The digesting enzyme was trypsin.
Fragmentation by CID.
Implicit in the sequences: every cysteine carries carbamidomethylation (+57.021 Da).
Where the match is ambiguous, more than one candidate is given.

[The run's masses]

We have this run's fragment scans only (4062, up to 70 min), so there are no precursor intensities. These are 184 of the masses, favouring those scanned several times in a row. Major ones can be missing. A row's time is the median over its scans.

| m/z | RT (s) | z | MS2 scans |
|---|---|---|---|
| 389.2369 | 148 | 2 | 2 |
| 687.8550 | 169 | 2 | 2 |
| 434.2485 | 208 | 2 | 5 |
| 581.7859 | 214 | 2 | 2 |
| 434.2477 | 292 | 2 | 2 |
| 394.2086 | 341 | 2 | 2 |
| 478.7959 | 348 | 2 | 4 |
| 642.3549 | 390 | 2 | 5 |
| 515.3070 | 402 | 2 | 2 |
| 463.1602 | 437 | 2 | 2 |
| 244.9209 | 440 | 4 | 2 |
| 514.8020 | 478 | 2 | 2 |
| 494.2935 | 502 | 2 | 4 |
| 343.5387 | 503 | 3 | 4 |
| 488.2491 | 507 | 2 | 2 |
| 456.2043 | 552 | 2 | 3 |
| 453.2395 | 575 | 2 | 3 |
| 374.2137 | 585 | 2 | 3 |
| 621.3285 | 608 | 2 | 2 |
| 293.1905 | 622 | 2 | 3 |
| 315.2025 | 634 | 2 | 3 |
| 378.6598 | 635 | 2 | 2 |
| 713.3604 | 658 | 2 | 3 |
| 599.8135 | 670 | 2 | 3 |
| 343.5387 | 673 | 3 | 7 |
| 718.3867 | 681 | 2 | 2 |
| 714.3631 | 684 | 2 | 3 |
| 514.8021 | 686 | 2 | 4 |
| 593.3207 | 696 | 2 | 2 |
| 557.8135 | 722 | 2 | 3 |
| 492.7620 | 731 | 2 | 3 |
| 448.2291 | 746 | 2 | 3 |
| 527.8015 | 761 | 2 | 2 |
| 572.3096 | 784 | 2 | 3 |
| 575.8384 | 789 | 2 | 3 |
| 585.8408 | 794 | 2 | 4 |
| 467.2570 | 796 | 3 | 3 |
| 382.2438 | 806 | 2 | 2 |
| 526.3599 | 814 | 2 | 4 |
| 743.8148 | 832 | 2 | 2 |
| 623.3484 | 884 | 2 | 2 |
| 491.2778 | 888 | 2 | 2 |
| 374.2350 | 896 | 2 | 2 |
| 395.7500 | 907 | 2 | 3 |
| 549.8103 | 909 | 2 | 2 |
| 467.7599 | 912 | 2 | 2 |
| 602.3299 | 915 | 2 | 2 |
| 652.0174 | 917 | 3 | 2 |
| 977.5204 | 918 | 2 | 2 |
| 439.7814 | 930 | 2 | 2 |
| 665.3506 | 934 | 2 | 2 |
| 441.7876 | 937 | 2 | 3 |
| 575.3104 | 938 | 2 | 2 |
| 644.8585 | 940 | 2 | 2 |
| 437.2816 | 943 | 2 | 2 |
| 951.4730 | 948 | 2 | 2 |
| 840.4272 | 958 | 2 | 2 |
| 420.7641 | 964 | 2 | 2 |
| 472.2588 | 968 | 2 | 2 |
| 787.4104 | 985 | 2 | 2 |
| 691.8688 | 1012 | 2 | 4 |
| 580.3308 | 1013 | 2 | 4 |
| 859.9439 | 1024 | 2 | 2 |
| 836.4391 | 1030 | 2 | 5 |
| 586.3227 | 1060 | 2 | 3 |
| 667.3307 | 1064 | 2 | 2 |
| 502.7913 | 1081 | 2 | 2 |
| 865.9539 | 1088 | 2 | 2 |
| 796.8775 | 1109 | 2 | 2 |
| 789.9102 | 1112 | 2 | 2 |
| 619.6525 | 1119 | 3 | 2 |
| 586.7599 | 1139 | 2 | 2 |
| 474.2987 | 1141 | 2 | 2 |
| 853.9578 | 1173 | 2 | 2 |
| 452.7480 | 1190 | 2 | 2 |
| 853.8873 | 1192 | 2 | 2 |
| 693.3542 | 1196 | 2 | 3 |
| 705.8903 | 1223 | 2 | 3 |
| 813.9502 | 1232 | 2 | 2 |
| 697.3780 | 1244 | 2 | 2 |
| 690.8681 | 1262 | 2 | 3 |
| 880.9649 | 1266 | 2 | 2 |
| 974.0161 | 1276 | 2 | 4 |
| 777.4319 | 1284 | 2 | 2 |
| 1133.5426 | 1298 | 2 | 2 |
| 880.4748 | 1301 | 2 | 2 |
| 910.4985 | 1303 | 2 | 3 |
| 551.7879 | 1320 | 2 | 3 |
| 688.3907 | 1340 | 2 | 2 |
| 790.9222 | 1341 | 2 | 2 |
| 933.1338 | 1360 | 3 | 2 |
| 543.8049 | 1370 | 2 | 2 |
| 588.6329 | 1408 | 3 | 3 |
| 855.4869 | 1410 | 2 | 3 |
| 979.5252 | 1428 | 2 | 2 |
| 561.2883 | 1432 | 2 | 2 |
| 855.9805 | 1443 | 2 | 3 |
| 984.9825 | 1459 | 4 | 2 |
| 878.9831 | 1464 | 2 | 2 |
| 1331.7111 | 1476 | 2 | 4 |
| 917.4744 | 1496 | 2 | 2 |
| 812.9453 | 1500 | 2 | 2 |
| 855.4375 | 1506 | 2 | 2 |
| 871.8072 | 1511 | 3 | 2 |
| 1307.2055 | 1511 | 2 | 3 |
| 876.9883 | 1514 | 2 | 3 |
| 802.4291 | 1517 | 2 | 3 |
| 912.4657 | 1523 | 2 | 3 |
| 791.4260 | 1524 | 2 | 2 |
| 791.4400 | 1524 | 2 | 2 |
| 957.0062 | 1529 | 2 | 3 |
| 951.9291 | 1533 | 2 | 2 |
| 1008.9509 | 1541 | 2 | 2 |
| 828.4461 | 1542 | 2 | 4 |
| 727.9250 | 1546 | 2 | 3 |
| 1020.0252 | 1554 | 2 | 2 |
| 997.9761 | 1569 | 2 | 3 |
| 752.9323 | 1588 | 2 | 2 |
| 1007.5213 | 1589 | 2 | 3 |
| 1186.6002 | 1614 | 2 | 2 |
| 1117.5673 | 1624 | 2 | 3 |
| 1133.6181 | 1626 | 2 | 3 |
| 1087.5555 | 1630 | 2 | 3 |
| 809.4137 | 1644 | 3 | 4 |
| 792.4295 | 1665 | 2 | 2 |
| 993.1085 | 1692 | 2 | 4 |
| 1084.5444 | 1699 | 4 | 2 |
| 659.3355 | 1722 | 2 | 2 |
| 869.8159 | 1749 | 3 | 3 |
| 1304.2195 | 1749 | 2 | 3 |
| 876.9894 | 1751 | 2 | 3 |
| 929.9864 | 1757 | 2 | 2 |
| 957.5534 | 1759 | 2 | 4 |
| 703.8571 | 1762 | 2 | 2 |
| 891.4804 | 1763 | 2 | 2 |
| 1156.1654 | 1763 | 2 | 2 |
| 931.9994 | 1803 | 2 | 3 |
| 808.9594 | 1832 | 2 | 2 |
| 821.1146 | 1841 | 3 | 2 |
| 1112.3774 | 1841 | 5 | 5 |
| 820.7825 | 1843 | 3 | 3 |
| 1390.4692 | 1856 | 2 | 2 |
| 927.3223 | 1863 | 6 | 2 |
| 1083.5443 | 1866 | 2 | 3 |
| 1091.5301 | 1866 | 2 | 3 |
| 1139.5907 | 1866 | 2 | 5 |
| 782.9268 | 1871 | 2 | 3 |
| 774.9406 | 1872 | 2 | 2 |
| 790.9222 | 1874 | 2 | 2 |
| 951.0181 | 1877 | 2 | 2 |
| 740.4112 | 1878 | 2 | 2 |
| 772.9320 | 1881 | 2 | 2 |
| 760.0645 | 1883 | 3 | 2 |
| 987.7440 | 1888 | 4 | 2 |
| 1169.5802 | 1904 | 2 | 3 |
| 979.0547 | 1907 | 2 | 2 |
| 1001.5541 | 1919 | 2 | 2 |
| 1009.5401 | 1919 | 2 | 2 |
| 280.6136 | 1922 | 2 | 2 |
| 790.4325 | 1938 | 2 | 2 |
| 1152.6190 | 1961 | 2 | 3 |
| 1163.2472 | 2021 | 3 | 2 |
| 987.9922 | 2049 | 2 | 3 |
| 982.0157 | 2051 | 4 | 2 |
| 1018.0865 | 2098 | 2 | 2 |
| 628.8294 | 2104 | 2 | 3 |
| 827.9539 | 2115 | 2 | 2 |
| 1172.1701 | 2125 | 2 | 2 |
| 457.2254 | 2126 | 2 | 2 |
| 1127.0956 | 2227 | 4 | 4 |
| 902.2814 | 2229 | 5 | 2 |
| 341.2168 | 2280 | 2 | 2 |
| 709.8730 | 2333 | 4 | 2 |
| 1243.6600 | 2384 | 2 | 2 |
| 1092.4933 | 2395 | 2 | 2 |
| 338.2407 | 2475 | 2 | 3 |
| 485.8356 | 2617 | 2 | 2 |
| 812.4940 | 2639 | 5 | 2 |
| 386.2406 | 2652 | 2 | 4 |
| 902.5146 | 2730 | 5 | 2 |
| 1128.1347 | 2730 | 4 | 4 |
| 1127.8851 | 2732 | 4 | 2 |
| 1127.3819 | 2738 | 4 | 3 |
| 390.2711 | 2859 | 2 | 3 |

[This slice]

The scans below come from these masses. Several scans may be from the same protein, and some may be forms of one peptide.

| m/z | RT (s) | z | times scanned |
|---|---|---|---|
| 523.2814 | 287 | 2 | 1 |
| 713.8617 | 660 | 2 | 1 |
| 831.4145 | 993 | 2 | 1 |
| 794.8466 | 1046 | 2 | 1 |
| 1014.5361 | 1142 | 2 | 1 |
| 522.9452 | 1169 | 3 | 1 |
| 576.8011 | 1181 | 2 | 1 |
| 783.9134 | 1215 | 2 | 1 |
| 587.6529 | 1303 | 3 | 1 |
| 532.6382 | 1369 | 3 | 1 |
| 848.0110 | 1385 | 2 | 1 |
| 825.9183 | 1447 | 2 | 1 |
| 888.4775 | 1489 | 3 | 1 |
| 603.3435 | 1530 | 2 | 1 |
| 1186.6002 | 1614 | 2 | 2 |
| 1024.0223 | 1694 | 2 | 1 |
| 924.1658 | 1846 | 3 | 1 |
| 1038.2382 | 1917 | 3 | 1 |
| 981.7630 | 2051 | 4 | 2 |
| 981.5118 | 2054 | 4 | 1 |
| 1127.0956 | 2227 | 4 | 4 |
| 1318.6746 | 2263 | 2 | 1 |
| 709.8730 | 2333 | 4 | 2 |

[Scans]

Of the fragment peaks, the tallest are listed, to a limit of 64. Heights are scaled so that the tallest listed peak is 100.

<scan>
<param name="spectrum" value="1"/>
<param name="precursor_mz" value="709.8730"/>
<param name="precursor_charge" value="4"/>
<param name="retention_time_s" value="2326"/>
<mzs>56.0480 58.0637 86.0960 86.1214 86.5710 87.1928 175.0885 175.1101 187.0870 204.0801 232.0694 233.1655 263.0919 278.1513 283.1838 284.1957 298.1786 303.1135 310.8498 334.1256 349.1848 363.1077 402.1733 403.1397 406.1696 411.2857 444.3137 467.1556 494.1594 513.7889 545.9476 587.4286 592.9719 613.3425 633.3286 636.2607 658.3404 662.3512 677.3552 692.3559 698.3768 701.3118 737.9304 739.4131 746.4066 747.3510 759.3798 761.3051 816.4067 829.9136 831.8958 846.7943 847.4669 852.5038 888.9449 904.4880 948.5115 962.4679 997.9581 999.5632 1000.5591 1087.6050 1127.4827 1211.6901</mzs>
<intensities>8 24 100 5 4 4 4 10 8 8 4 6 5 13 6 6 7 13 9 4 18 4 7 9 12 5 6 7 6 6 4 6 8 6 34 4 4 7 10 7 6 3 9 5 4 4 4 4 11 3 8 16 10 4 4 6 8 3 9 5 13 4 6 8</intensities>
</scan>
Ion assignments: 278.1513 y2, 349.1848 y3, 633.3286 y6, 746.4066 y7, 847.4669 y8, 948.5115 y9, 263.0919 b2, 334.1256 b3, 494.1594 b4, 831.8958 b15²⁺, 284.1957 internal AVI, 86.0960 immonium L/I
Likeliest peptide: MMACAVIFETRPALALITTIANVAMK [90%]

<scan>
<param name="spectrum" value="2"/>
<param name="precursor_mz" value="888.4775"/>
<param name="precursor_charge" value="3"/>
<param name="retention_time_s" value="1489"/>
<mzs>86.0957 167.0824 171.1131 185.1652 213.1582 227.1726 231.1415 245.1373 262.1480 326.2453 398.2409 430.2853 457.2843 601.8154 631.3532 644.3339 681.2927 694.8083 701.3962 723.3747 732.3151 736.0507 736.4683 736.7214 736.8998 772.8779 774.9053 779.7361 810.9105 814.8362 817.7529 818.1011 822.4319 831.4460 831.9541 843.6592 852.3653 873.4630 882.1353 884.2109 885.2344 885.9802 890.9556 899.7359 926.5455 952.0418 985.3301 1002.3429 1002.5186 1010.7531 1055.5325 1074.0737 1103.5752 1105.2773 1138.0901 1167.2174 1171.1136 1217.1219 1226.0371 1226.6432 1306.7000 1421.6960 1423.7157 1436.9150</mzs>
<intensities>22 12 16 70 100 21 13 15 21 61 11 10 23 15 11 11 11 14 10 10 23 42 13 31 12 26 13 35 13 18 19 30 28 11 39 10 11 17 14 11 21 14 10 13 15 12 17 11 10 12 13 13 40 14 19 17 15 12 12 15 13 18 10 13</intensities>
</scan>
Ion assignments: 262.1480 y2, 631.3532 y6, 873.4630 y8, 1103.5752 y20²⁺, 779.7361 y21³⁺, 213.1582 b2, 326.2453 b3, 457.2843 b4, 774.9053 b14²⁺, 831.4460 b15²⁺, 1217.1219 y22-NH3²⁺, 644.3339 b12-H2O²⁺, 822.4319 b15-H2O²⁺, 185.1652 a2, 882.1353 prec-H2O³⁺, 86.0957 immonium L/I, 831.9541 b15²⁺+i
Likeliest peptide: IVLMPVHTDADIDKIQLEIQAGSR isolated at M+1 [80%]

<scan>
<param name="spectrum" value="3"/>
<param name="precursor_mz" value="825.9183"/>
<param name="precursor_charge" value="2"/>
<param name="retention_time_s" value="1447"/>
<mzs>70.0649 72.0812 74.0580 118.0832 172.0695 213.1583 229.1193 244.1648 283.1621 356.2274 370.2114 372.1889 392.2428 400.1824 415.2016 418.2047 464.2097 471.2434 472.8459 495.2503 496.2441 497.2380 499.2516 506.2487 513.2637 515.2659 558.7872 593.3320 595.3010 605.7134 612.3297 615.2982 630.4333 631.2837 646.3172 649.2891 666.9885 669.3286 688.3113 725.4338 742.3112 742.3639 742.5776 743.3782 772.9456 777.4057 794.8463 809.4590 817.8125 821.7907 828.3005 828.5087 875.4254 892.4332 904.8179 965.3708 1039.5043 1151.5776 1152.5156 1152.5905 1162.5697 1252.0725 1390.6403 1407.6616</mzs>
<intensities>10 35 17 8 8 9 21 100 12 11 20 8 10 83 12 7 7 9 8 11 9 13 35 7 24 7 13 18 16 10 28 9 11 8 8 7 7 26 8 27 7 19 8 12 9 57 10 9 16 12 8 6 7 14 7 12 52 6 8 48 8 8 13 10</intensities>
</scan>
Ion assignments: 244.1648 y2, 593.3320 y5, 777.4057 y7, 892.4332 y8, 1039.5043 y9, 1152.5905 y10, 229.1193 b2, 400.1824 b4, 499.2516 b5, 612.3297 b6, 1407.6616 b13, 875.4254 y8-NH3, 595.3010 b6-NH3, 742.3639 b7-NH3, 1390.6403 b13-NH3, 372.1889 a4, 172.0695 internal GN, 213.1583 internal VI, 70.0649 immonium P, 72.0812 immonium V
Likeliest peptide: VEGNVIFDPSSYVPK [99%]

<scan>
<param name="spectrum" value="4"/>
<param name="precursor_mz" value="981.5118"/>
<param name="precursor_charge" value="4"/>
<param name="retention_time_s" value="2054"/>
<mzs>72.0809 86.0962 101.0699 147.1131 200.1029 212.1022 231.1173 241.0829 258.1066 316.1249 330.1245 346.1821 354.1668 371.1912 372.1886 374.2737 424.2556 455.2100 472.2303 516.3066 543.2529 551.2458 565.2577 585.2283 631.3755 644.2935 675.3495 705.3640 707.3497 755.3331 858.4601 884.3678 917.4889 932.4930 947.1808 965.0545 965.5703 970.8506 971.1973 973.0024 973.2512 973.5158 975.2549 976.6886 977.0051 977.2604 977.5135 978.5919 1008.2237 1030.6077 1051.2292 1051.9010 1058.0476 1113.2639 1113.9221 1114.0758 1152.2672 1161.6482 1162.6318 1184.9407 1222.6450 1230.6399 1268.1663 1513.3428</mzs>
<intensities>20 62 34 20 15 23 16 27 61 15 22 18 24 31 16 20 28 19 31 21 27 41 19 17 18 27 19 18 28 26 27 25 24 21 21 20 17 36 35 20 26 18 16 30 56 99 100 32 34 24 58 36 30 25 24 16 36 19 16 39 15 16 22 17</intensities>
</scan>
Ion assignments: 147.1131 y1, 374.2737 y3, 1030.6077 y9, 1161.6482 y10, 858.4601 y15²⁺, 705.3640 y19³⁺, 1114.0758 y20²⁺, 1008.2237 y28³⁺, 1051.2292 y29³⁺, 1113.2639 y30³⁺, 1184.9407 y32³⁺, 1222.6450 y33³⁺, 258.1066 b2, 371.1912 b3, 241.0829 b2-NH3, 354.1668 b3-NH3, 455.2100 b4-NH3, 755.3331 b6-NH3, 884.3678 b7-NH3, 101.0699 a1, 977.0051 prec-H2O⁴⁺, 977.2604 prec-NH3⁴⁺, 200.1029 internal AQ, 316.1249 internal WE, 543.2529 internal NWEI, 72.0809 immonium V, 86.0962 immonium L/I, 977.5135 prec-NH3⁴⁺+i
Likeliest peptide: QELTNWEIAQTVLVALHSSSPTQEVMEEATLIVKK [90%]

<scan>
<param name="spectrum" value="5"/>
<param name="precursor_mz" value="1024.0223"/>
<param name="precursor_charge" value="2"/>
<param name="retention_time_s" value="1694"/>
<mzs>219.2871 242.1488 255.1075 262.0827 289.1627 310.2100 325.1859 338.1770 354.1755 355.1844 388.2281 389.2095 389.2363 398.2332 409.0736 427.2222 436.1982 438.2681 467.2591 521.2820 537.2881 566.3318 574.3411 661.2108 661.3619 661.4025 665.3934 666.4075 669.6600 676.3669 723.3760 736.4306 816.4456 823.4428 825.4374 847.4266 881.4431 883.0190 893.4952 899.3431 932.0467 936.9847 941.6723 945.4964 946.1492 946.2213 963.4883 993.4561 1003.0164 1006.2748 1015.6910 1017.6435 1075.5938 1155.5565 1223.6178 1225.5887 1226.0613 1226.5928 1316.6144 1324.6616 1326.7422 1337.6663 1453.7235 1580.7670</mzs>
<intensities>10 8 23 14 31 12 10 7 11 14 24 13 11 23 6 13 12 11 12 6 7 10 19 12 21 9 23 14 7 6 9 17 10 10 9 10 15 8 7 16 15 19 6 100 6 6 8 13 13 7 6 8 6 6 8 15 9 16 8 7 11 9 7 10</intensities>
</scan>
Ion assignments: 289.1627 y2, 388.2281 y3, 661.3619 y6, 881.4431 y8, 1225.5887 y11, 1324.6616 y12, 1580.7670 y14, 847.4266 y15²⁺, 945.4964 y17²⁺, 255.1075 b2, 354.1755 b3, 467.2591 b4, 723.3760 b6, 1223.6178 b11, 936.9847 y17-NH3²⁺, 242.1488 internal LQ, 310.2100 internal PVL, 438.2681 internal PVLQ, 665.3934 internal PVLQQV, 1226.5928 y11+i
Likeliest peptide: [Carbamyl]-NPVLQQVACLGYSSVVNR [90%]

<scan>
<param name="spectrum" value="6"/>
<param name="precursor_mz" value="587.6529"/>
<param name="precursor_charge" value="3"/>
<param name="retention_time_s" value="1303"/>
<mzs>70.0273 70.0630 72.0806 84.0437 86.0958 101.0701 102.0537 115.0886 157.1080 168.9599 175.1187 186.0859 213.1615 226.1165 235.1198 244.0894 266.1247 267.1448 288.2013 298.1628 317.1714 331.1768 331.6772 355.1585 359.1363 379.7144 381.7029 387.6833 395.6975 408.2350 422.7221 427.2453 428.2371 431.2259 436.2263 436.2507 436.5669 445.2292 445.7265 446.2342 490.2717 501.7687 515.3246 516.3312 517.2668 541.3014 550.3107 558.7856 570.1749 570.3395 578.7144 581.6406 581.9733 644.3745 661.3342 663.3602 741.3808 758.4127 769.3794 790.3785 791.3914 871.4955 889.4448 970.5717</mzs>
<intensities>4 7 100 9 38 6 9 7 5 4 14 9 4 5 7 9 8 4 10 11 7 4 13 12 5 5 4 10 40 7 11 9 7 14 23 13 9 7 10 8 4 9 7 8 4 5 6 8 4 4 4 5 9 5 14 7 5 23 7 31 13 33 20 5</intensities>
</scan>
Ion assignments: 175.1187 y1, 288.2013 y2, 515.3246 y4, 644.3745 y5, 758.4127 y6, 379.7144 y6²⁺, 871.4955 y7, 436.2507 y7²⁺, 970.5717 y8, 550.3107 y9²⁺, 266.1247 b2, 436.2263 b4, 267.1448 b5²⁺, 661.3342 b6, 331.1768 b6²⁺, 790.3785 b7, 395.6975 b7²⁺, 889.4448 b8, 445.2292 b8²⁺, 501.7687 b9²⁺, 558.7856 b10²⁺, 157.1080 y1-H2O, 741.3808 y6-NH3, 427.2453 y7-H2O²⁺, 541.3014 y9-H2O²⁺, 408.2350 a4, 581.6406 prec-NH3³⁺, 186.0859 internal QG, 226.1165 internal PQ, 244.0894 internal NE, 355.1585 internal PQE, 70.0630 immonium P, 72.0806 immonium V, 84.0437 immonium E-H2O, 86.0958 immonium L/I, 101.0701 immonium Q, 102.0537 immonium E, 331.6772 b6²⁺+i, 445.7265 b8²⁺+i, 516.3312 y4+i, 581.9733 prec-NH3³⁺+i
Likeliest peptide: HQGLPQEVLNENLLR isolated at M+1 [90%]
Source protein: Alpha-S1-casein (CSN1S1, P02662, Bos taurus), a common contaminant

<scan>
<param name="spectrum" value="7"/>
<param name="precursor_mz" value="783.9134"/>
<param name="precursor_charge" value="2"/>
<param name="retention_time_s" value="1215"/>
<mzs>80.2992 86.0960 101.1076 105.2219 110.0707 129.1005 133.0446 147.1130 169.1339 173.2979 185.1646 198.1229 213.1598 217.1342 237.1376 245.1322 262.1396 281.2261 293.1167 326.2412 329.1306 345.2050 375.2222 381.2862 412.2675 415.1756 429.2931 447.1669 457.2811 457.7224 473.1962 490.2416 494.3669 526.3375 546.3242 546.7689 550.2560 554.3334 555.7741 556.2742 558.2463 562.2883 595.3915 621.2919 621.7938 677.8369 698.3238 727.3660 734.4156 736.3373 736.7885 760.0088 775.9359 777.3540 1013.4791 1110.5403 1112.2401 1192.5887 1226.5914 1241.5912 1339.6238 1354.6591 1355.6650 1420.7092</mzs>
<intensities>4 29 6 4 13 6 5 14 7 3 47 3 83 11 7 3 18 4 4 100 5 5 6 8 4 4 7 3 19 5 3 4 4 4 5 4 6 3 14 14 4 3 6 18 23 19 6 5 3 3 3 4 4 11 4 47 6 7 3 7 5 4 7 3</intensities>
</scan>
Ion assignments: 147.1130 y1, 262.1396 y2, 375.2222 y3, 490.2416 y4, 777.3540 y7, 457.7224 y8²⁺, 1013.4791 y9, 1110.5403 y10, 555.7741 y10²⁺, 1241.5912 y11, 621.2919 y11²⁺, 1354.6591 y12, 677.8369 y12²⁺, 727.3660 y13²⁺, 213.1598 b2, 326.2412 b3, 457.2811 b4, 554.3334 b5, 1192.5887 b11, 1420.7092 b13, 129.1005 y1-H2O, 546.7689 y10-H2O²⁺, 185.1646 a2, 526.3375 a5, 217.1342 internal LM-CO, 245.1322 internal LM, 550.2560 internal PVHTD, 86.0960 immonium L/I, 101.1076 immonium K, 110.0707 immonium H, 556.2742 y10²⁺+i, 621.7938 y11²⁺+i, 1355.6650 y12+i
Likeliest peptide: IVLMPVHTDADIDK [99%]

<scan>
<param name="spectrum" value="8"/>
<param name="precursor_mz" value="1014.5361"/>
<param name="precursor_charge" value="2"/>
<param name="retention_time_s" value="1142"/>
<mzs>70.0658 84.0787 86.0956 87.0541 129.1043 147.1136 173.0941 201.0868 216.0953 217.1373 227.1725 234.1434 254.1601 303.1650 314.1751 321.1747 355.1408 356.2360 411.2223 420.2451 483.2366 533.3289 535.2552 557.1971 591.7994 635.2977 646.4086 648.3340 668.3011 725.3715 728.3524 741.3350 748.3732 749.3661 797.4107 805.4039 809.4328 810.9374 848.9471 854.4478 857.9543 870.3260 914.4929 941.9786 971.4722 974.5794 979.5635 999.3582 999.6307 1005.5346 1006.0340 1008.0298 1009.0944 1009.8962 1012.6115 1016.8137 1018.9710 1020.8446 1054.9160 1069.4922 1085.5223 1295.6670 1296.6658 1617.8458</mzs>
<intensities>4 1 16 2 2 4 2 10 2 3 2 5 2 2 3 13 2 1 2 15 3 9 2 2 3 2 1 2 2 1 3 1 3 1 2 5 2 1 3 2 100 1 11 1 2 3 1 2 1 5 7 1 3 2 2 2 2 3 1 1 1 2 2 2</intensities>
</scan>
Ion assignments: 147.1136 y1, 234.1434 y2, 321.1747 y3, 420.2451 y4, 533.3289 y5, 646.4086 y6, 974.5794 y9, 1617.8458 y14, 809.4328 y14²⁺, 857.9543 y15²⁺, 914.4929 y16²⁺, 201.0868 b2, 314.1751 b3, 411.2223 b4, 668.3011 b6, 635.2977 b11²⁺, 748.3732 b13²⁺, 854.4478 b15²⁺, 303.1650 y3-H2O, 848.9471 y15-H2O²⁺, 173.0941 a2, 1005.5346 prec-H2O²⁺, 1006.0340 prec-NH3²⁺, 216.0953 internal TN, 227.1725 internal LI, 355.1408 internal PPC, 483.2366 internal PPCK, 70.0658 immonium P, 86.0956 immonium L/I, 87.0541 immonium N
Likeliest peptide: AEIPPCKEETNLIIVSSK [99%]

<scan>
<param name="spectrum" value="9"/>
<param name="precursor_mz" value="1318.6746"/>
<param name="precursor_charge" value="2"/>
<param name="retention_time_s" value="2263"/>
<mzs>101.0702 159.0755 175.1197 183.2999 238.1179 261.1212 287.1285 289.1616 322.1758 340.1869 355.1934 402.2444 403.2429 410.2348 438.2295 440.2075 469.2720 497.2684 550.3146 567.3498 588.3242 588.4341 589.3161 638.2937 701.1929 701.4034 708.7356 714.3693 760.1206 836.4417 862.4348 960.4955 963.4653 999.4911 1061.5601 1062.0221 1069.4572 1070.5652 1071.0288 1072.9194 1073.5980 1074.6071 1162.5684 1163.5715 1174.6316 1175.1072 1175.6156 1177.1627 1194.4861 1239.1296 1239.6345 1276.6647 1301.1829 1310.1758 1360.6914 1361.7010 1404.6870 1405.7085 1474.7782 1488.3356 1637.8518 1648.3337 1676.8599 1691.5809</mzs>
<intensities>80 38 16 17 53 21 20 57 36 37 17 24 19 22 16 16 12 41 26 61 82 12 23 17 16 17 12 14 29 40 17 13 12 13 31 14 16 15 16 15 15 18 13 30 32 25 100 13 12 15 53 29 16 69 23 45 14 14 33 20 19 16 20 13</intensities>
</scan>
Ion assignments: -
Likeliest peptide: not identified

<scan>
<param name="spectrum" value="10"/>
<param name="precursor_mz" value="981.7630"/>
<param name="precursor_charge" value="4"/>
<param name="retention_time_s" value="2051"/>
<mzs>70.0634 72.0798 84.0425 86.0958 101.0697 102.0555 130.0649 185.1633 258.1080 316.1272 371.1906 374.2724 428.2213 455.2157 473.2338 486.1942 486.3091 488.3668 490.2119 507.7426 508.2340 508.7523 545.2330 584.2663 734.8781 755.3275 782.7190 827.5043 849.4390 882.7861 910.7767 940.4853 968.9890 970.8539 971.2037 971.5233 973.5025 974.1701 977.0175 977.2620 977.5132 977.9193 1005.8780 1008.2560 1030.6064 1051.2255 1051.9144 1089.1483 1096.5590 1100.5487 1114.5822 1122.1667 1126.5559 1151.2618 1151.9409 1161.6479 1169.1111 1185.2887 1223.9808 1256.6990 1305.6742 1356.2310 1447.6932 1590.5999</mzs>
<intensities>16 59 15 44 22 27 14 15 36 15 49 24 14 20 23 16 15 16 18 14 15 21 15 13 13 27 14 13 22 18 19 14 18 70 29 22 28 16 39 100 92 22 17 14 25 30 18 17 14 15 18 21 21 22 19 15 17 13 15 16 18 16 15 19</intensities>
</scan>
Ion assignments: 374.2724 y3, 1030.6064 y9, 1161.6479 y10, 1051.2255 y29³⁺, 1151.2618 y31³⁺, 258.1080 b2, 371.1906 b3, 455.2157 b4-NH3, 755.3275 b6-NH3, 101.0697 a1, 977.0175 prec-H2O⁴⁺, 977.2620 prec-NH3⁴⁺, 70.0634 immonium P, 72.0798 immonium V, 84.0425 immonium E-H2O, 86.0958 immonium L/I, 102.0555 immonium E, 977.5132 prec-NH3⁴⁺+i
Likeliest peptide: QELTNWEIAQTVLVALHSSSPTQEVMEEATLIVKK isolated at M+1 [20%] / QELTNWEIAQTVLVALHSSSPTQ[Deamidated]EVMEEATLIVKK [10%] / QELTN[Deamidated]WEIAQTVLVALHSSSPTQEVMEEATLIVKK [5%]

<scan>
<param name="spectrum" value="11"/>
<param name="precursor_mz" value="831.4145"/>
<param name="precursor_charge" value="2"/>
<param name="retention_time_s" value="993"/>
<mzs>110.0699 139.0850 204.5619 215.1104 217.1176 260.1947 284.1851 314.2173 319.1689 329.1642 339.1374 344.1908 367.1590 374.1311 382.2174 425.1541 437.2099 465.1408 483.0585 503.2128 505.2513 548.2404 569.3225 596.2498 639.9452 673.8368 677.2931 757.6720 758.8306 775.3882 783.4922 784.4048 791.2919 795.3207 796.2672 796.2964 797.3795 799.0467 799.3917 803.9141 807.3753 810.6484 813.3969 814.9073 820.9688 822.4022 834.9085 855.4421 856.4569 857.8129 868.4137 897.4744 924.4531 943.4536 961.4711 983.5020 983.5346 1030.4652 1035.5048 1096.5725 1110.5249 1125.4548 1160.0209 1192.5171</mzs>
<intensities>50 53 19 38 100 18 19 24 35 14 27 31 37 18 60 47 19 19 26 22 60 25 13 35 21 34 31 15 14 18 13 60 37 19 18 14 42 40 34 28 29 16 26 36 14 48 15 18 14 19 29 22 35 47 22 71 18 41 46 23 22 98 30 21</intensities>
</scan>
Ion assignments: 319.1689 y3, 569.3225 y5, 784.4048 y7, 855.4421 y8, 983.5020 y9, 1096.5725 y10, 673.8368 y12²⁺, 807.3753 b7, 215.1104 y2-NH3, 548.2404 b5-H2O, 961.4711 b9-H2O, 822.4022 prec-H2O²⁺, 110.0699 immonium H
Likeliest peptide: LDSSYLQATNHLSGR [99%]

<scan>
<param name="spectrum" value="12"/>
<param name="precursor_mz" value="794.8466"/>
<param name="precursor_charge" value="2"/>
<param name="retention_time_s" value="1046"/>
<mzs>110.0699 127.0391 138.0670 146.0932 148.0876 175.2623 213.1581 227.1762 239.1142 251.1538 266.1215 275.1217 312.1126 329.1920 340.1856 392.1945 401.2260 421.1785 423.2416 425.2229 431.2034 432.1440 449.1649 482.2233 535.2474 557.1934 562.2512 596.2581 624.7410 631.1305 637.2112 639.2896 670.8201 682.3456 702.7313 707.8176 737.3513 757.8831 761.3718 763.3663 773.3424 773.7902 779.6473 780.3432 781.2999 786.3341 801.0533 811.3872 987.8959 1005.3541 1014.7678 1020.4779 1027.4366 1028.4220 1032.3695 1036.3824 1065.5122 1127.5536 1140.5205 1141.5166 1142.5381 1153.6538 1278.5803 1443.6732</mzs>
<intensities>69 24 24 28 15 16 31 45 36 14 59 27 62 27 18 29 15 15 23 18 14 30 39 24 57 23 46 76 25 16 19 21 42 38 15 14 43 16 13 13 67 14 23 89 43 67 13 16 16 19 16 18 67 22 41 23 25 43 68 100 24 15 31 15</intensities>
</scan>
Ion assignments: 682.3456 y5, 1027.4366 y8, 1140.5205 y9, 639.2896 y10²⁺, 707.8176 y11²⁺, 312.1126 b2, 449.1649 b3, 562.2512 b4, 392.1945 y3-NH3, 421.1785 a3, 786.3341 prec-NH3²⁺, 110.0699 immonium H
Likeliest peptide: [Carbamyl]-MHHIGCQLCFSR [40%]

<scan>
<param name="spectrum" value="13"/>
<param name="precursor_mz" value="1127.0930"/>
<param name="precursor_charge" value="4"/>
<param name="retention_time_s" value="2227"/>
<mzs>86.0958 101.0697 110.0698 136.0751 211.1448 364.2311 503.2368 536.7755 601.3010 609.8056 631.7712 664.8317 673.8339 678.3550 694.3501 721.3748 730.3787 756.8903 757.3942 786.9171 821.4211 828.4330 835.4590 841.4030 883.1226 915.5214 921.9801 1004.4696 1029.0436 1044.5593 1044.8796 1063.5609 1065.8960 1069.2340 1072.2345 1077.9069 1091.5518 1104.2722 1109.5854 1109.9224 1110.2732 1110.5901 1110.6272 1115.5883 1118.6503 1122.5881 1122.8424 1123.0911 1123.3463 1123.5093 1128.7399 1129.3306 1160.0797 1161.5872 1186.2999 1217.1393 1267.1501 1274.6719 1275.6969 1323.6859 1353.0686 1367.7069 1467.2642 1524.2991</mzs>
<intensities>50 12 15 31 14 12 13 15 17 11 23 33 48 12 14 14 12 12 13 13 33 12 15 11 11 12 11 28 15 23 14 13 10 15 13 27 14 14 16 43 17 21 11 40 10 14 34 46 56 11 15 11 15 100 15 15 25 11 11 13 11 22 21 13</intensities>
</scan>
Ion assignments: 694.3501 y6, 1161.5872 y11, 1274.6719 y12, 756.8903 y14²⁺, 821.4211 y15²⁺, 1091.5518 y20²⁺, 1160.0797 y21²⁺, 1267.1501 y23²⁺, 1323.6859 y24²⁺, 1467.2642 y27²⁺, 841.4030 b7, 1004.4696 b8, 673.8339 b11²⁺, 730.3787 b12²⁺, 786.9171 b13²⁺, 1275.6969 b22²⁺, 1077.9069 b28³⁺, 1115.5883 b29³⁺, 664.8317 b11-H2O²⁺, 721.3748 b12-H2O²⁺, 828.4330 b14-H2O²⁺, 921.9801 b16-NH3²⁺, 1029.0436 b18-NH3²⁺, 1122.5881 prec-H2O⁴⁺, 1122.8424 prec-NH3⁴⁺, 211.1448 internal LP, 364.2311 internal LHL, 86.0958 immonium L/I, 101.0697 immonium Q, 110.0698 immonium H, 136.0751 immonium Y, 757.3942 y14²⁺+i, 1123.0911 prec-NH3⁴⁺+i, 1123.3463 prec-NH3⁴⁺+2i
Likeliest peptide: IRNDDLNYIQTLLTVSLTLHLLQADEHTLPIAADLMTSSR [90%]

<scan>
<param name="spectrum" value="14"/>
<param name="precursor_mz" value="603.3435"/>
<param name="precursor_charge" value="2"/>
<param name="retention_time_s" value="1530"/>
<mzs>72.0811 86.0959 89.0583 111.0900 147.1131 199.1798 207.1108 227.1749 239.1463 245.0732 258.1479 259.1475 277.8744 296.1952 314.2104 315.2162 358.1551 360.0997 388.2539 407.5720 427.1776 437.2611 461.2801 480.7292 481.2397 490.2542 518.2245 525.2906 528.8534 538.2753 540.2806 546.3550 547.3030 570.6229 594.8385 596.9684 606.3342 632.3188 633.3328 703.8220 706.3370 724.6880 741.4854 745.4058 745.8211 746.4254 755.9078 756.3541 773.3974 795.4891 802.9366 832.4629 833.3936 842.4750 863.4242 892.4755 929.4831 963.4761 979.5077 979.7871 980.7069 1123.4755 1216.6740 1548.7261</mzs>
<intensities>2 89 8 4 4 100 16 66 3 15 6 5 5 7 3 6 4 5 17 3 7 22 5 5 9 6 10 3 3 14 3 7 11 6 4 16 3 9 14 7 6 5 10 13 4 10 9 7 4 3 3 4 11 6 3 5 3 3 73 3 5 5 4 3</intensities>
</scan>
Ion assignments: 147.1131 y1, 388.2539 y3, 632.3188 y5, 745.4058 y6, 892.4755 y7, 979.5077 y8, 490.2542 y8²⁺, 227.1749 b2, 314.2104 b3, 461.2801 b4, 258.1479 y2-NH3, 296.1952 b3-H2O, 199.1798 a2, 594.8385 prec-NH3²⁺, 86.0959 immonium L/I
Likeliest peptide: LISFLDELQK [99%]

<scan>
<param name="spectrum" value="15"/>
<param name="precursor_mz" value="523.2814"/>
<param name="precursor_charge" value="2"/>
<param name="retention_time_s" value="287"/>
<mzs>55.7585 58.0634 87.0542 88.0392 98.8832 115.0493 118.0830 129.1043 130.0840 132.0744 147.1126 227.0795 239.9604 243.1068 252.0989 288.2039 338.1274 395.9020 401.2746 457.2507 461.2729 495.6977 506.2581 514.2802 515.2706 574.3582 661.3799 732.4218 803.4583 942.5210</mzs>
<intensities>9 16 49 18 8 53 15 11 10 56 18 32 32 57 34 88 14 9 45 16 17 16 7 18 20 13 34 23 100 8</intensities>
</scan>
Ion assignments: 147.1126 y1, 461.2729 y4, 574.3582 y5, 661.3799 y6, 732.4218 y7, 803.4583 y8, 243.1068 b2, 130.0840 y1-NH3, 457.2507 y9-H2O²⁺, 87.0542 a1, 514.2802 prec-H2O²⁺
Likeliest peptide: NQAASLSVQK [99%]

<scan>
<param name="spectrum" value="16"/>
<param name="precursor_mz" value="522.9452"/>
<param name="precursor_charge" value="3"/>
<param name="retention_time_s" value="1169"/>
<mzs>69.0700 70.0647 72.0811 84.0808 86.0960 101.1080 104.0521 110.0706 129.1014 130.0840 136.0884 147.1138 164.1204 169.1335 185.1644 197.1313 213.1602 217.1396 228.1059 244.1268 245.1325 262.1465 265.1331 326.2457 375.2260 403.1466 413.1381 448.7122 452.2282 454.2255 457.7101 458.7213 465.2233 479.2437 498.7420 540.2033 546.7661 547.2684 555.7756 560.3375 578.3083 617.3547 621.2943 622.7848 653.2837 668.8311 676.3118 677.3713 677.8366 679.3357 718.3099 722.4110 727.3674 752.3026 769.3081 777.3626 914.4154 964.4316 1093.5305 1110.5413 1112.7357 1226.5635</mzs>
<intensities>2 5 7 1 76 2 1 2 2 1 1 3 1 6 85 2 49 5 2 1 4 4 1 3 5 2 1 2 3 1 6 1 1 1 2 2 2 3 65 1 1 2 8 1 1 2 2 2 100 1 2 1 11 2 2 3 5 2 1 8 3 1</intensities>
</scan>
The same neutral mass as scan 7, at another charge. The peaks in common include scan 7's y1, y3, y7, y10, y10²⁺, y11²⁺, y12²⁺ and y13²⁺.
Ion assignments: 147.1138 y1, 375.2260 y3, 676.3118 y6, 777.3626 y7, 914.4154 y8, 457.7101 y8²⁺, 1110.5413 y10, 555.7756 y10²⁺, 621.2943 y11²⁺, 677.8366 y12²⁺, 452.2282 y12³⁺, 727.3674 y13²⁺, 213.1602 b2, 326.2457 b3, 129.1014 y1-H2O, 130.0840 y1-NH3, 244.1268 y2-H2O, 448.7122 y8-H2O²⁺, 498.7420 y9-NH3²⁺, 1093.5305 y10-NH3, 546.7661 y10-H2O²⁺, 547.2684 y10-NH3²⁺, 668.8311 y12-H2O²⁺, 185.1644 a2, 245.1325 internal LM, 403.1466 internal TDAD, 70.0647 immonium P, 72.0811 immonium V, 84.0808 immonium K-NH3, 86.0960 immonium L/I, 101.1080 immonium K, 104.0521 immonium M, 110.0706 immonium H
Likeliest peptide: IVLMPVHTDADIDK [99%]

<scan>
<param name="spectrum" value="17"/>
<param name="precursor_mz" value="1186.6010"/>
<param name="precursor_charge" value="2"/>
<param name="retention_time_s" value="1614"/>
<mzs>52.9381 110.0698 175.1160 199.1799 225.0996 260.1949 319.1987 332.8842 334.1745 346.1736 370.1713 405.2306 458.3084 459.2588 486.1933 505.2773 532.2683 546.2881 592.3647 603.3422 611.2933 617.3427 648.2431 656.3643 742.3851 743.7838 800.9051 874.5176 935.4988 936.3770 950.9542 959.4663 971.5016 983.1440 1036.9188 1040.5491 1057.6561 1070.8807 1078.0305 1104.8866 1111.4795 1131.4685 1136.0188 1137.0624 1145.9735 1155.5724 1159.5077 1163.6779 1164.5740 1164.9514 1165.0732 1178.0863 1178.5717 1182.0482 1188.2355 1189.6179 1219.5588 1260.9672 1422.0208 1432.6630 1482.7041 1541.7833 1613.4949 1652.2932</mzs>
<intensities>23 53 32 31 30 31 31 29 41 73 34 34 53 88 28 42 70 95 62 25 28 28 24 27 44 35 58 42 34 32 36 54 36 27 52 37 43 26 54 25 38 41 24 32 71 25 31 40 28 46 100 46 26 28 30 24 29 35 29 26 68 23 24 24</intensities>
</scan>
Ion assignments: 260.1949 y2, 617.3427 y5, 1219.5588 y11, 334.1745 b3, 742.3851 b7, 1040.5491 b10, 656.3643 y6-H2O, 611.2933 b6-H2O, 1178.0863 prec-NH3²⁺, 110.0698 immonium H
Likeliest peptide: SFVASHIANILDSDEVGIEDLK [90%]

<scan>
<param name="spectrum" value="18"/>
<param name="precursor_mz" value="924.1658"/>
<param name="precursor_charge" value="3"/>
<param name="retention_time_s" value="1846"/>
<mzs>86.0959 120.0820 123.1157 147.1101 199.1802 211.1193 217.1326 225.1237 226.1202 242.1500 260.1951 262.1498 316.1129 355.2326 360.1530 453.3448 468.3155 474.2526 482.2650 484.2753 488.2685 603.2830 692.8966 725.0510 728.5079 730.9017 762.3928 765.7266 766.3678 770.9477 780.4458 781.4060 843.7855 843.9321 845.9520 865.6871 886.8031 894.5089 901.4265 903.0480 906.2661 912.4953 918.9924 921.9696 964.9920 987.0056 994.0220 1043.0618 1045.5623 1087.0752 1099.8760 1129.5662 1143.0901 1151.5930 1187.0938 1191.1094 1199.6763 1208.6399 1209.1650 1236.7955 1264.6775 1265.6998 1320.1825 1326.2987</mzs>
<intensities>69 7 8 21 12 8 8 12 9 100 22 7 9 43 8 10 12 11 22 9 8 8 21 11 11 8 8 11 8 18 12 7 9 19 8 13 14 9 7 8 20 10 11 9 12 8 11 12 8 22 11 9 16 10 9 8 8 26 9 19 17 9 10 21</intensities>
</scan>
Ion assignments: 147.1101 y1, 260.1951 y2, 1199.6763 y10, 692.8966 y12²⁺, 1087.0752 y18²⁺, 1151.5930 y19²⁺, 1264.6775 y21²⁺, 242.1500 b2, 355.2326 b3, 468.3155 b4, 1143.0901 y19-NH3²⁺, 1320.1825 y22-NH3²⁺, 225.1237 b2-NH3, 360.1530 internal PFD, 484.2753 internal QLLE, 86.0959 immonium L/I, 120.0820 immonium F
Likeliest peptide: LQLLEPFDKWDGKDLEDLQILIK isolated at M+1 [80%]
Source protein: Aconitate hydratase, mitochondrial (ACO2, A0A9L0RDF4), if the peptide is right

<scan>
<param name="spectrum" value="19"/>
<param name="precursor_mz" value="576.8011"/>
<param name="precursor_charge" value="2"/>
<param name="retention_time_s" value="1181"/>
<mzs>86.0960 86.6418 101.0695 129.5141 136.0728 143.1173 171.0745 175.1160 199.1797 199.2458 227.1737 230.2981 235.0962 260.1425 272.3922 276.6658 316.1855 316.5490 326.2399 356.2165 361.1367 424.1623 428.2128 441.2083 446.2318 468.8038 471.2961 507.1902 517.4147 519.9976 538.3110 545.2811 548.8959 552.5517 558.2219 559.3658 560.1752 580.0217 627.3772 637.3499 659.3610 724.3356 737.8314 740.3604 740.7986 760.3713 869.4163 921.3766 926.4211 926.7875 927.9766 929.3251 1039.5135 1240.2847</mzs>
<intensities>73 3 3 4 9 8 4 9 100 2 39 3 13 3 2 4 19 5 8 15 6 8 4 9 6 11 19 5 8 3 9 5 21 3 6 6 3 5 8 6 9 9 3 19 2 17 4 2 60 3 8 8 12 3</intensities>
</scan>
Ion assignments: 441.2083 y3, 740.3604 y6, 869.4163 y7, 926.4211 y8, 1039.5135 y9, 227.1737 b2, 260.1425 y2-H2O, 637.3499 b6-H2O, 199.1797 a2, 86.0960 immonium L/I, 136.0728 immonium Y
Likeliest peptide: ILGEELGYMK [98%]

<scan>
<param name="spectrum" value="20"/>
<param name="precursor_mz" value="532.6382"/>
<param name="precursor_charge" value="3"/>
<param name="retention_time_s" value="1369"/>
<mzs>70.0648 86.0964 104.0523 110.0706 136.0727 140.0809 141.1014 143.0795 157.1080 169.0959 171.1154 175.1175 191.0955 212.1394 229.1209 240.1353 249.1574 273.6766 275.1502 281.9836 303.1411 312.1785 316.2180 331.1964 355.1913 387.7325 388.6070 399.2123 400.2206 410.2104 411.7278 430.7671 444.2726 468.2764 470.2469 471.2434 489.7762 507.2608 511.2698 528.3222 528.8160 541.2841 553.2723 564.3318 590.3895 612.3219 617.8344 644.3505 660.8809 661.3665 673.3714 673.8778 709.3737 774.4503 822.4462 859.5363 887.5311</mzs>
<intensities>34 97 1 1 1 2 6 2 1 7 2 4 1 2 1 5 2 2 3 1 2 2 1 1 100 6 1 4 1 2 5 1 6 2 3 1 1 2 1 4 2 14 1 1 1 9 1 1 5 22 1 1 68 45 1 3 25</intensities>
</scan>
Ion assignments: 175.1175 y1, 312.1785 y2, 399.2123 y3, 470.2469 y4, 541.2841 y5, 612.3219 y6, 709.3737 y7, 355.1913 y7²⁺, 822.4462 y8, 411.7278 y8²⁺, 468.2764 y9²⁺, 273.6766 b4²⁺, 661.3665 b5, 774.4503 b6, 387.7325 b6²⁺, 887.5311 b7, 444.2726 b7²⁺, 528.3222 b9²⁺, 157.1080 y1-H2O, 303.1411 b2-NH3, 644.3505 b5-NH3, 859.5363 a7, 141.1014 internal PA-CO, 169.0959 internal PA, 240.1353 internal PAA, 70.0648 immonium P, 86.0964 immonium L/I, 110.0706 immonium H, 136.0727 immonium Y
Likeliest peptide: RYLLDLLPAAASHR [99%]

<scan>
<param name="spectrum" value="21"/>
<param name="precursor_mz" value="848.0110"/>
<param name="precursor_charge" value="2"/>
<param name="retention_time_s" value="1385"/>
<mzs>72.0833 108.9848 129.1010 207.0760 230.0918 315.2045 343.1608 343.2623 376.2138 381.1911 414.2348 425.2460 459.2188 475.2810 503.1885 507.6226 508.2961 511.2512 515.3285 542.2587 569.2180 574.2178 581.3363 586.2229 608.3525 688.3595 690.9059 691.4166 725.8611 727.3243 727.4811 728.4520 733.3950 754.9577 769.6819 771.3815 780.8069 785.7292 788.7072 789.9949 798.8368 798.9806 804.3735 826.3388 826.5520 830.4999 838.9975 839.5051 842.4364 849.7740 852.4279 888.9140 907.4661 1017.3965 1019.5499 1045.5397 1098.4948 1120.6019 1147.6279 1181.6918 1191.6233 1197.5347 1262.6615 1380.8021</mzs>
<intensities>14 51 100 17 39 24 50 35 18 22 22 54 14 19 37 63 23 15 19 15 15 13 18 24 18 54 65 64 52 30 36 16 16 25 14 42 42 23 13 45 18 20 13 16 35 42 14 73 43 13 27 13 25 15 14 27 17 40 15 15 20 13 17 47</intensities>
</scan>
Ion assignments: 515.3285 y5, 727.4811 y7, 826.5520 y8, 1380.8021 y13, 690.9059 y13²⁺, 754.9577 y14²⁺, 315.2045 b3, 838.9975 prec-H2O²⁺, 839.5051 prec-NH3²⁺, 72.0833 immonium V
Likeliest peptide: VSKPTLNEVVIVGAIR [70%]
Source protein: Acetyl-CoA acetyltransferase, mitochondrial (ACAT1, F7CE45), if the peptide is right

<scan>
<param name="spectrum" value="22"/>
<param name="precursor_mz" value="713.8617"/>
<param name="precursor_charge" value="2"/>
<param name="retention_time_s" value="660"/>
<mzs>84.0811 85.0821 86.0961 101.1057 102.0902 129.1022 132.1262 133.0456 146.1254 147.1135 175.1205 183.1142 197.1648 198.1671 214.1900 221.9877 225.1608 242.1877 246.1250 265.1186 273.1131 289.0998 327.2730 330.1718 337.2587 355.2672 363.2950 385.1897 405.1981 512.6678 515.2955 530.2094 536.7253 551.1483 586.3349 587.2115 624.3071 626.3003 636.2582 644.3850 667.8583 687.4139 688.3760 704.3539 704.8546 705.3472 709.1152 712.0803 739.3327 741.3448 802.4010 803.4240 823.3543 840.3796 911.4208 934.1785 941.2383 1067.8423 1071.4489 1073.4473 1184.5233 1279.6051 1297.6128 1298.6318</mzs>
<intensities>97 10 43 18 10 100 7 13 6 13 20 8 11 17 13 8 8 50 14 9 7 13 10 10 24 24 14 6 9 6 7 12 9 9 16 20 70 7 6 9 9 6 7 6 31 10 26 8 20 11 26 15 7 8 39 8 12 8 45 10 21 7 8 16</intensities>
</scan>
Ion assignments: 147.1135 y1, 1071.4489 y9, 1184.5233 y10, 1297.6128 y11, 242.1877 b2, 355.2672 b3, 1279.6051 b11, 129.1022 y1-H2O, 225.1608 b2-NH3, 337.2587 b3-H2O, 101.1057 a1, 214.1900 a2, 327.2730 a3, 704.3539 prec-H2O²⁺, 704.8546 prec-NH3²⁺, 84.0811 immonium K-NH3, 86.0961 immonium L/I
Likeliest peptide: KILQTCYDDAAK isolated at M+1 [35%]

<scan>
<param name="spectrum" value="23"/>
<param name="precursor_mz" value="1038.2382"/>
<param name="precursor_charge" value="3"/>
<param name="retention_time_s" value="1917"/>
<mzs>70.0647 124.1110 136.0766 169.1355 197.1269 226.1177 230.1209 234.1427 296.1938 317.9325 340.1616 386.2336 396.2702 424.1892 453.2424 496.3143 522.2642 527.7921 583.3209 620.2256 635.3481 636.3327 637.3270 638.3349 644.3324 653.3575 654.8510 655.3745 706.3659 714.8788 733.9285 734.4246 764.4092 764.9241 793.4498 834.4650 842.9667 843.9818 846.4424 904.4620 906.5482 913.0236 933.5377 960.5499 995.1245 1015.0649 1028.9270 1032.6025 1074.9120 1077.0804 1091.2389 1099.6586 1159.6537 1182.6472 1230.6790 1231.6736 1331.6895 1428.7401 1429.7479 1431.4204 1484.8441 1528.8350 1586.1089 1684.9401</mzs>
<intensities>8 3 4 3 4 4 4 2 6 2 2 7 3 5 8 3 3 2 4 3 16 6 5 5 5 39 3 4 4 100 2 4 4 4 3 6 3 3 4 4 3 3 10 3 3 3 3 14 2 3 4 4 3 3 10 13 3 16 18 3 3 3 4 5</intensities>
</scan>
Ion assignments: -
Likeliest peptide: unassigned

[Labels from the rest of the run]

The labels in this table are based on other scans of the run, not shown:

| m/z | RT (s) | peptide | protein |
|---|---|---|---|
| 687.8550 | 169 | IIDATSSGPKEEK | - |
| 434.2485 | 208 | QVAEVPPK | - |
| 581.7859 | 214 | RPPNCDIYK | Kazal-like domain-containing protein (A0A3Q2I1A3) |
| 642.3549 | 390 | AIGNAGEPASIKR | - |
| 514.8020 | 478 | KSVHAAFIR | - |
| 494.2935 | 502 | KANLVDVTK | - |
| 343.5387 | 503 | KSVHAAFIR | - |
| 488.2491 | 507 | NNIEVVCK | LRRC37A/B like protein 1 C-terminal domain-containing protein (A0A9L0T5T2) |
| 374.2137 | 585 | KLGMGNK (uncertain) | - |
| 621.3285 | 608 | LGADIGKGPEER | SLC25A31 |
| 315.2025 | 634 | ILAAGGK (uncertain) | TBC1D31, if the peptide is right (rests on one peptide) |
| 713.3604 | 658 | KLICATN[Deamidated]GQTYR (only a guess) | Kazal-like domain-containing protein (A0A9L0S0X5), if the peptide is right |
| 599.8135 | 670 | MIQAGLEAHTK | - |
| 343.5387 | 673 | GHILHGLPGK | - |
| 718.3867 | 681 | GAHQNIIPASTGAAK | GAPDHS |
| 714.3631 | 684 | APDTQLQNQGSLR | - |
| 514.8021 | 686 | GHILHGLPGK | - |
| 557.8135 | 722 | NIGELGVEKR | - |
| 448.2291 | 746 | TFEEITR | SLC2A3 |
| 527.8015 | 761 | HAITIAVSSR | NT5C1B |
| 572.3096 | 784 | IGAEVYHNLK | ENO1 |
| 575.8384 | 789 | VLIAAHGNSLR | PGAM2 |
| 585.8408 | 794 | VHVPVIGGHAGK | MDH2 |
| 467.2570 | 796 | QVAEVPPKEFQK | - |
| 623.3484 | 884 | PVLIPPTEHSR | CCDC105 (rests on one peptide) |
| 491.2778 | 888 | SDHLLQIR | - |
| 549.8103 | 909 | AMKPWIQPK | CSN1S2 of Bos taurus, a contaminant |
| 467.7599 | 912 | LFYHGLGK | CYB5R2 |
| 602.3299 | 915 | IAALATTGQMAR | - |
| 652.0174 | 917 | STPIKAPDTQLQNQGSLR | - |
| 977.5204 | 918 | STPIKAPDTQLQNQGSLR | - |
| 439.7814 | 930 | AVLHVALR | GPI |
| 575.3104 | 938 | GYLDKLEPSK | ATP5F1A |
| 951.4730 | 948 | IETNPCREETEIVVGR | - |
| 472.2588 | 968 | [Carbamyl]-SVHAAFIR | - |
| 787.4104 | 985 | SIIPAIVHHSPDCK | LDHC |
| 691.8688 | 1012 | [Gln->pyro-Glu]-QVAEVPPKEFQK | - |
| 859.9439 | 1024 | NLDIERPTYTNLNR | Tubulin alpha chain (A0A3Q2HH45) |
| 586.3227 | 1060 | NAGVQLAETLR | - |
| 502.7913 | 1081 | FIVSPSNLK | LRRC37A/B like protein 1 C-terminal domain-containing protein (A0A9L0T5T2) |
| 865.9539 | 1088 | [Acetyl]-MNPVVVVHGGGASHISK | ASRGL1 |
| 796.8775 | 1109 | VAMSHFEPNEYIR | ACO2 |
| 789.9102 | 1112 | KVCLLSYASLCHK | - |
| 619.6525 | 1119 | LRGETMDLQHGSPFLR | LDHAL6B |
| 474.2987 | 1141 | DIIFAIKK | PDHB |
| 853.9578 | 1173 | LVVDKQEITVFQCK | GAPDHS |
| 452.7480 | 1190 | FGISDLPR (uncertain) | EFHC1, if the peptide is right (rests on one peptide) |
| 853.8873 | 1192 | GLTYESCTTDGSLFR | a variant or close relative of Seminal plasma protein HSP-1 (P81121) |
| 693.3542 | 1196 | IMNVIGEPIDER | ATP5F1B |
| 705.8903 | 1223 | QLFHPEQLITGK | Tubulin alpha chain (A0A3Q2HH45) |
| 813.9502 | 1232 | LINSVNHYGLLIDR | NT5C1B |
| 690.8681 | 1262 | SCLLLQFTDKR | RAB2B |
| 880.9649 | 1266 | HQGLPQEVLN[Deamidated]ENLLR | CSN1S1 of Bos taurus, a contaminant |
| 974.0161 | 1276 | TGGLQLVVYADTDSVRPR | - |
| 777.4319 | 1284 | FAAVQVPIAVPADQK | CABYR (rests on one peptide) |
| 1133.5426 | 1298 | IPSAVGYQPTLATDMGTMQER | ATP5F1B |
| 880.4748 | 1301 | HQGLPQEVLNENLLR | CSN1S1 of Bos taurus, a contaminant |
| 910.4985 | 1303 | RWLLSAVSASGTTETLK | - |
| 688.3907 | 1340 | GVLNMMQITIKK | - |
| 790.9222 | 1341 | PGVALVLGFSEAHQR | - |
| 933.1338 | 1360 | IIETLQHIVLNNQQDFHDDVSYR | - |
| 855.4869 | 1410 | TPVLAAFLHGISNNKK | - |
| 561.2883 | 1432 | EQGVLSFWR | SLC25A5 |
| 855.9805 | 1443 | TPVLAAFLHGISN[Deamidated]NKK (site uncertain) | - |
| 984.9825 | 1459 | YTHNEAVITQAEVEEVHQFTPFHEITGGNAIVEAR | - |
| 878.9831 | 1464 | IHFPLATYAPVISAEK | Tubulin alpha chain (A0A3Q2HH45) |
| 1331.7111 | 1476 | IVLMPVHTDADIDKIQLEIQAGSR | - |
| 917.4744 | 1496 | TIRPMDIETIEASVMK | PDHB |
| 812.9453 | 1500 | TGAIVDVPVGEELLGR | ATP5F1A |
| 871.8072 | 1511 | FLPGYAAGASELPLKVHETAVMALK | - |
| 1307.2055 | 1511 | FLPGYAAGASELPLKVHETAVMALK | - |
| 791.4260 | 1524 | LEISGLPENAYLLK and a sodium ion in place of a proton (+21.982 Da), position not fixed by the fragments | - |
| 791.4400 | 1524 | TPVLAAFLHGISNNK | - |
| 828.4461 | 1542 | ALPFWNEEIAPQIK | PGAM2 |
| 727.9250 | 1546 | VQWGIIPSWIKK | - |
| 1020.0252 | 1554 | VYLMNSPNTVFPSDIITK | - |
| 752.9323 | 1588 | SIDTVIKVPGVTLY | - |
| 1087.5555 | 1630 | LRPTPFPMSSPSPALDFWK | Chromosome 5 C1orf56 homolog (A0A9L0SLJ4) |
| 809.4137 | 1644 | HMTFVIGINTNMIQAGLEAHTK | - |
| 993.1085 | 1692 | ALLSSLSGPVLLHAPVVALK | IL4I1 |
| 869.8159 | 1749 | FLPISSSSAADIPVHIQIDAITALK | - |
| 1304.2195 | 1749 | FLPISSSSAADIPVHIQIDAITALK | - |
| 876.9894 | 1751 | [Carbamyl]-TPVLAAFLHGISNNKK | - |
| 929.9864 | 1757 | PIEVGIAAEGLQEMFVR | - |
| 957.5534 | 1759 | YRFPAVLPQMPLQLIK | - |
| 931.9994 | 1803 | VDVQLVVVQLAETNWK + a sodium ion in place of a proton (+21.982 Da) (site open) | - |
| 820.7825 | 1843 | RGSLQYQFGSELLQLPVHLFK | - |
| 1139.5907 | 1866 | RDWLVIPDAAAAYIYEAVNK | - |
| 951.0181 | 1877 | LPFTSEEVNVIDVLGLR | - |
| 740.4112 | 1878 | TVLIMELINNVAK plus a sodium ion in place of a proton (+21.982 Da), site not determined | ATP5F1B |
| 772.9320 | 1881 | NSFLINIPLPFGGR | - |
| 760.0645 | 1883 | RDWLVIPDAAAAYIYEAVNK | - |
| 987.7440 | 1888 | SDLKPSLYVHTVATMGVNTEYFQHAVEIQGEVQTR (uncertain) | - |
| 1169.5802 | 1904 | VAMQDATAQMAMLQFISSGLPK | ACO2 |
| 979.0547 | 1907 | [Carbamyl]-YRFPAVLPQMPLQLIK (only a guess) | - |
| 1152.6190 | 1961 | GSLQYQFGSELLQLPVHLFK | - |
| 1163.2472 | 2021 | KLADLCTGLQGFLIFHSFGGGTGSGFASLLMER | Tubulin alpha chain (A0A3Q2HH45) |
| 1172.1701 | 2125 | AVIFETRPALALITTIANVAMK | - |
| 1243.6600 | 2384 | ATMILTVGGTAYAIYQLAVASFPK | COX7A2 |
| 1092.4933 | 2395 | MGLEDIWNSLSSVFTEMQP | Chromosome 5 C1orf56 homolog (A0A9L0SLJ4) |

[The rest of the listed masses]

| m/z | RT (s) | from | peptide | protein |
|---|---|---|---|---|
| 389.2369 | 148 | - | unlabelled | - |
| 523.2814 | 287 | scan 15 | NQAASLSVQK | - |
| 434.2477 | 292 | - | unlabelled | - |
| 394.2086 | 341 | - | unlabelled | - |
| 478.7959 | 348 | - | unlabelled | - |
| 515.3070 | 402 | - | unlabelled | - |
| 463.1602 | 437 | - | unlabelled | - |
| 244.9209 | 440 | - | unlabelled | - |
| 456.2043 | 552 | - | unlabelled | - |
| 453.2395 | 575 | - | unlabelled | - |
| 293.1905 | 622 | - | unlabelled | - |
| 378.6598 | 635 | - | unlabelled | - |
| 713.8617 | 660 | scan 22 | KILQTCYDDAAK isolated at M+1 (only a guess) | - |
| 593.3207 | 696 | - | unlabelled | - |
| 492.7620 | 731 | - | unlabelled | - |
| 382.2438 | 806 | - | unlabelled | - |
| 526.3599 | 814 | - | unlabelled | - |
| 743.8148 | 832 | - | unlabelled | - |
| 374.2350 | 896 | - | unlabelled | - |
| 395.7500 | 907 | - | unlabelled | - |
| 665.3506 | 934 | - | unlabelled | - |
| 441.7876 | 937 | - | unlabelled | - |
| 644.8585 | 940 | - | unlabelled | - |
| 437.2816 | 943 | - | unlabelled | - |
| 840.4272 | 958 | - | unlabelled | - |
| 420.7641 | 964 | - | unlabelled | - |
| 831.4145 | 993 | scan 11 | LDSSYLQATNHLSGR | - |
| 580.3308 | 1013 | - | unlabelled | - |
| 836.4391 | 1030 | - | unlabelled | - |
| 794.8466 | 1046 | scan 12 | [Carbamyl]-MHHIGCQLCFSR (only a guess) | - |
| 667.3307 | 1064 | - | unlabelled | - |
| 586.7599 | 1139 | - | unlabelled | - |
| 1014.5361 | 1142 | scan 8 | AEIPPCKEETNLIIVSSK | - |
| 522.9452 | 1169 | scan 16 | IVLMPVHTDADIDK | - |
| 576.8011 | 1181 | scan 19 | ILGEELGYMK | - |
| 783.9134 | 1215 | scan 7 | IVLMPVHTDADIDK | - |
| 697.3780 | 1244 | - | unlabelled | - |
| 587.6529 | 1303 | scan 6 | HQGLPQEVLNENLLR isolated at M+1 | CSN1S1 of Bos taurus, a contaminant |
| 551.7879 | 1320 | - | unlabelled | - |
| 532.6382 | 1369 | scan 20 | RYLLDLLPAAASHR | - |
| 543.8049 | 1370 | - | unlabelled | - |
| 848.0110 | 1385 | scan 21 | VSKPTLNEVVIVGAIR (uncertain) | ACAT1, if the peptide is right |
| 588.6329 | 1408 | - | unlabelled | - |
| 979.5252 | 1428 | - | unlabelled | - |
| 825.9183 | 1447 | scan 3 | VEGNVIFDPSSYVPK | - |
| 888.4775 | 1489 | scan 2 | IVLMPVHTDADIDKIQLEIQAGSR isolated at M+1 (uncertain) | - |
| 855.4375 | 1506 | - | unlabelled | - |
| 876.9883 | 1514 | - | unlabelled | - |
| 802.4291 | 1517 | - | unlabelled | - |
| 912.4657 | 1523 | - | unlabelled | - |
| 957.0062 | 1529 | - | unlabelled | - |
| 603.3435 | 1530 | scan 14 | LISFLDELQK | - |
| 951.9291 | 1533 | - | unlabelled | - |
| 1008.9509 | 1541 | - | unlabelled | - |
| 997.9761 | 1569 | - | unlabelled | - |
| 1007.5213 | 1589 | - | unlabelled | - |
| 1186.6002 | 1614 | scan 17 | SFVASHIANILDSDEVGIEDLK | - |
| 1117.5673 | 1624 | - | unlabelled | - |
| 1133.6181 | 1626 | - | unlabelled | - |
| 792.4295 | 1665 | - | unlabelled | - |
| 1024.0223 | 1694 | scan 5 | [Carbamyl]-NPVLQQVACLGYSSVVNR | - |
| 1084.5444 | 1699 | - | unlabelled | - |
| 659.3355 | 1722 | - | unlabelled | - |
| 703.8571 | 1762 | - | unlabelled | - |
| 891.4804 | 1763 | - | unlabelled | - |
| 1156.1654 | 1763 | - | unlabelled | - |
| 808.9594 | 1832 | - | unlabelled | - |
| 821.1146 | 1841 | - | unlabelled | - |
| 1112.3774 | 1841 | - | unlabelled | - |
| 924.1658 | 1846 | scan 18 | LQLLEPFDKWDGKDLEDLQILIK isolated at M+1 (uncertain) | ACO2, if the peptide is right |
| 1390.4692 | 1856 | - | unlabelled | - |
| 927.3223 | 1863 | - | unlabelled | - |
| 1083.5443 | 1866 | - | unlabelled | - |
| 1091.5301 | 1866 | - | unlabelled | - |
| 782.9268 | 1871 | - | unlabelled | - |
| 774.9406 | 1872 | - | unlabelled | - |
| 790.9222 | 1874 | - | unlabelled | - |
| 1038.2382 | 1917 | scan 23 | unlabelled | - |
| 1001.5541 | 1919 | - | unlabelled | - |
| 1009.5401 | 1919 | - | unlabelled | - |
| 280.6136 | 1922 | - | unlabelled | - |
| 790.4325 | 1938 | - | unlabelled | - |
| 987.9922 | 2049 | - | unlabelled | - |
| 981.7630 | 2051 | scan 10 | QELTNWEIAQTVLVALHSSSPTQEVMEEATLIVKK isolated at M+1 (only a guess) | - |
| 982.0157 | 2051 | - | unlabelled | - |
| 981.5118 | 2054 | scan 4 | QELTNWEIAQTVLVALHSSSPTQEVMEEATLIVKK | - |
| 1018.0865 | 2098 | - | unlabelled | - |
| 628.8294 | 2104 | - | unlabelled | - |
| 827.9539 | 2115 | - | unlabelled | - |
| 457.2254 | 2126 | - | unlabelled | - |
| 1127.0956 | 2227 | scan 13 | IRNDDLNYIQTLLTVSLTLHLLQADEHTLPIAADLMTSSR | - |
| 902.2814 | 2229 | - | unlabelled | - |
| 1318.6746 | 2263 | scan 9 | unlabelled | - |
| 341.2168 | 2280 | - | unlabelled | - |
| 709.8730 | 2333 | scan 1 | MMACAVIFETRPALALITTIANVAMK | - |
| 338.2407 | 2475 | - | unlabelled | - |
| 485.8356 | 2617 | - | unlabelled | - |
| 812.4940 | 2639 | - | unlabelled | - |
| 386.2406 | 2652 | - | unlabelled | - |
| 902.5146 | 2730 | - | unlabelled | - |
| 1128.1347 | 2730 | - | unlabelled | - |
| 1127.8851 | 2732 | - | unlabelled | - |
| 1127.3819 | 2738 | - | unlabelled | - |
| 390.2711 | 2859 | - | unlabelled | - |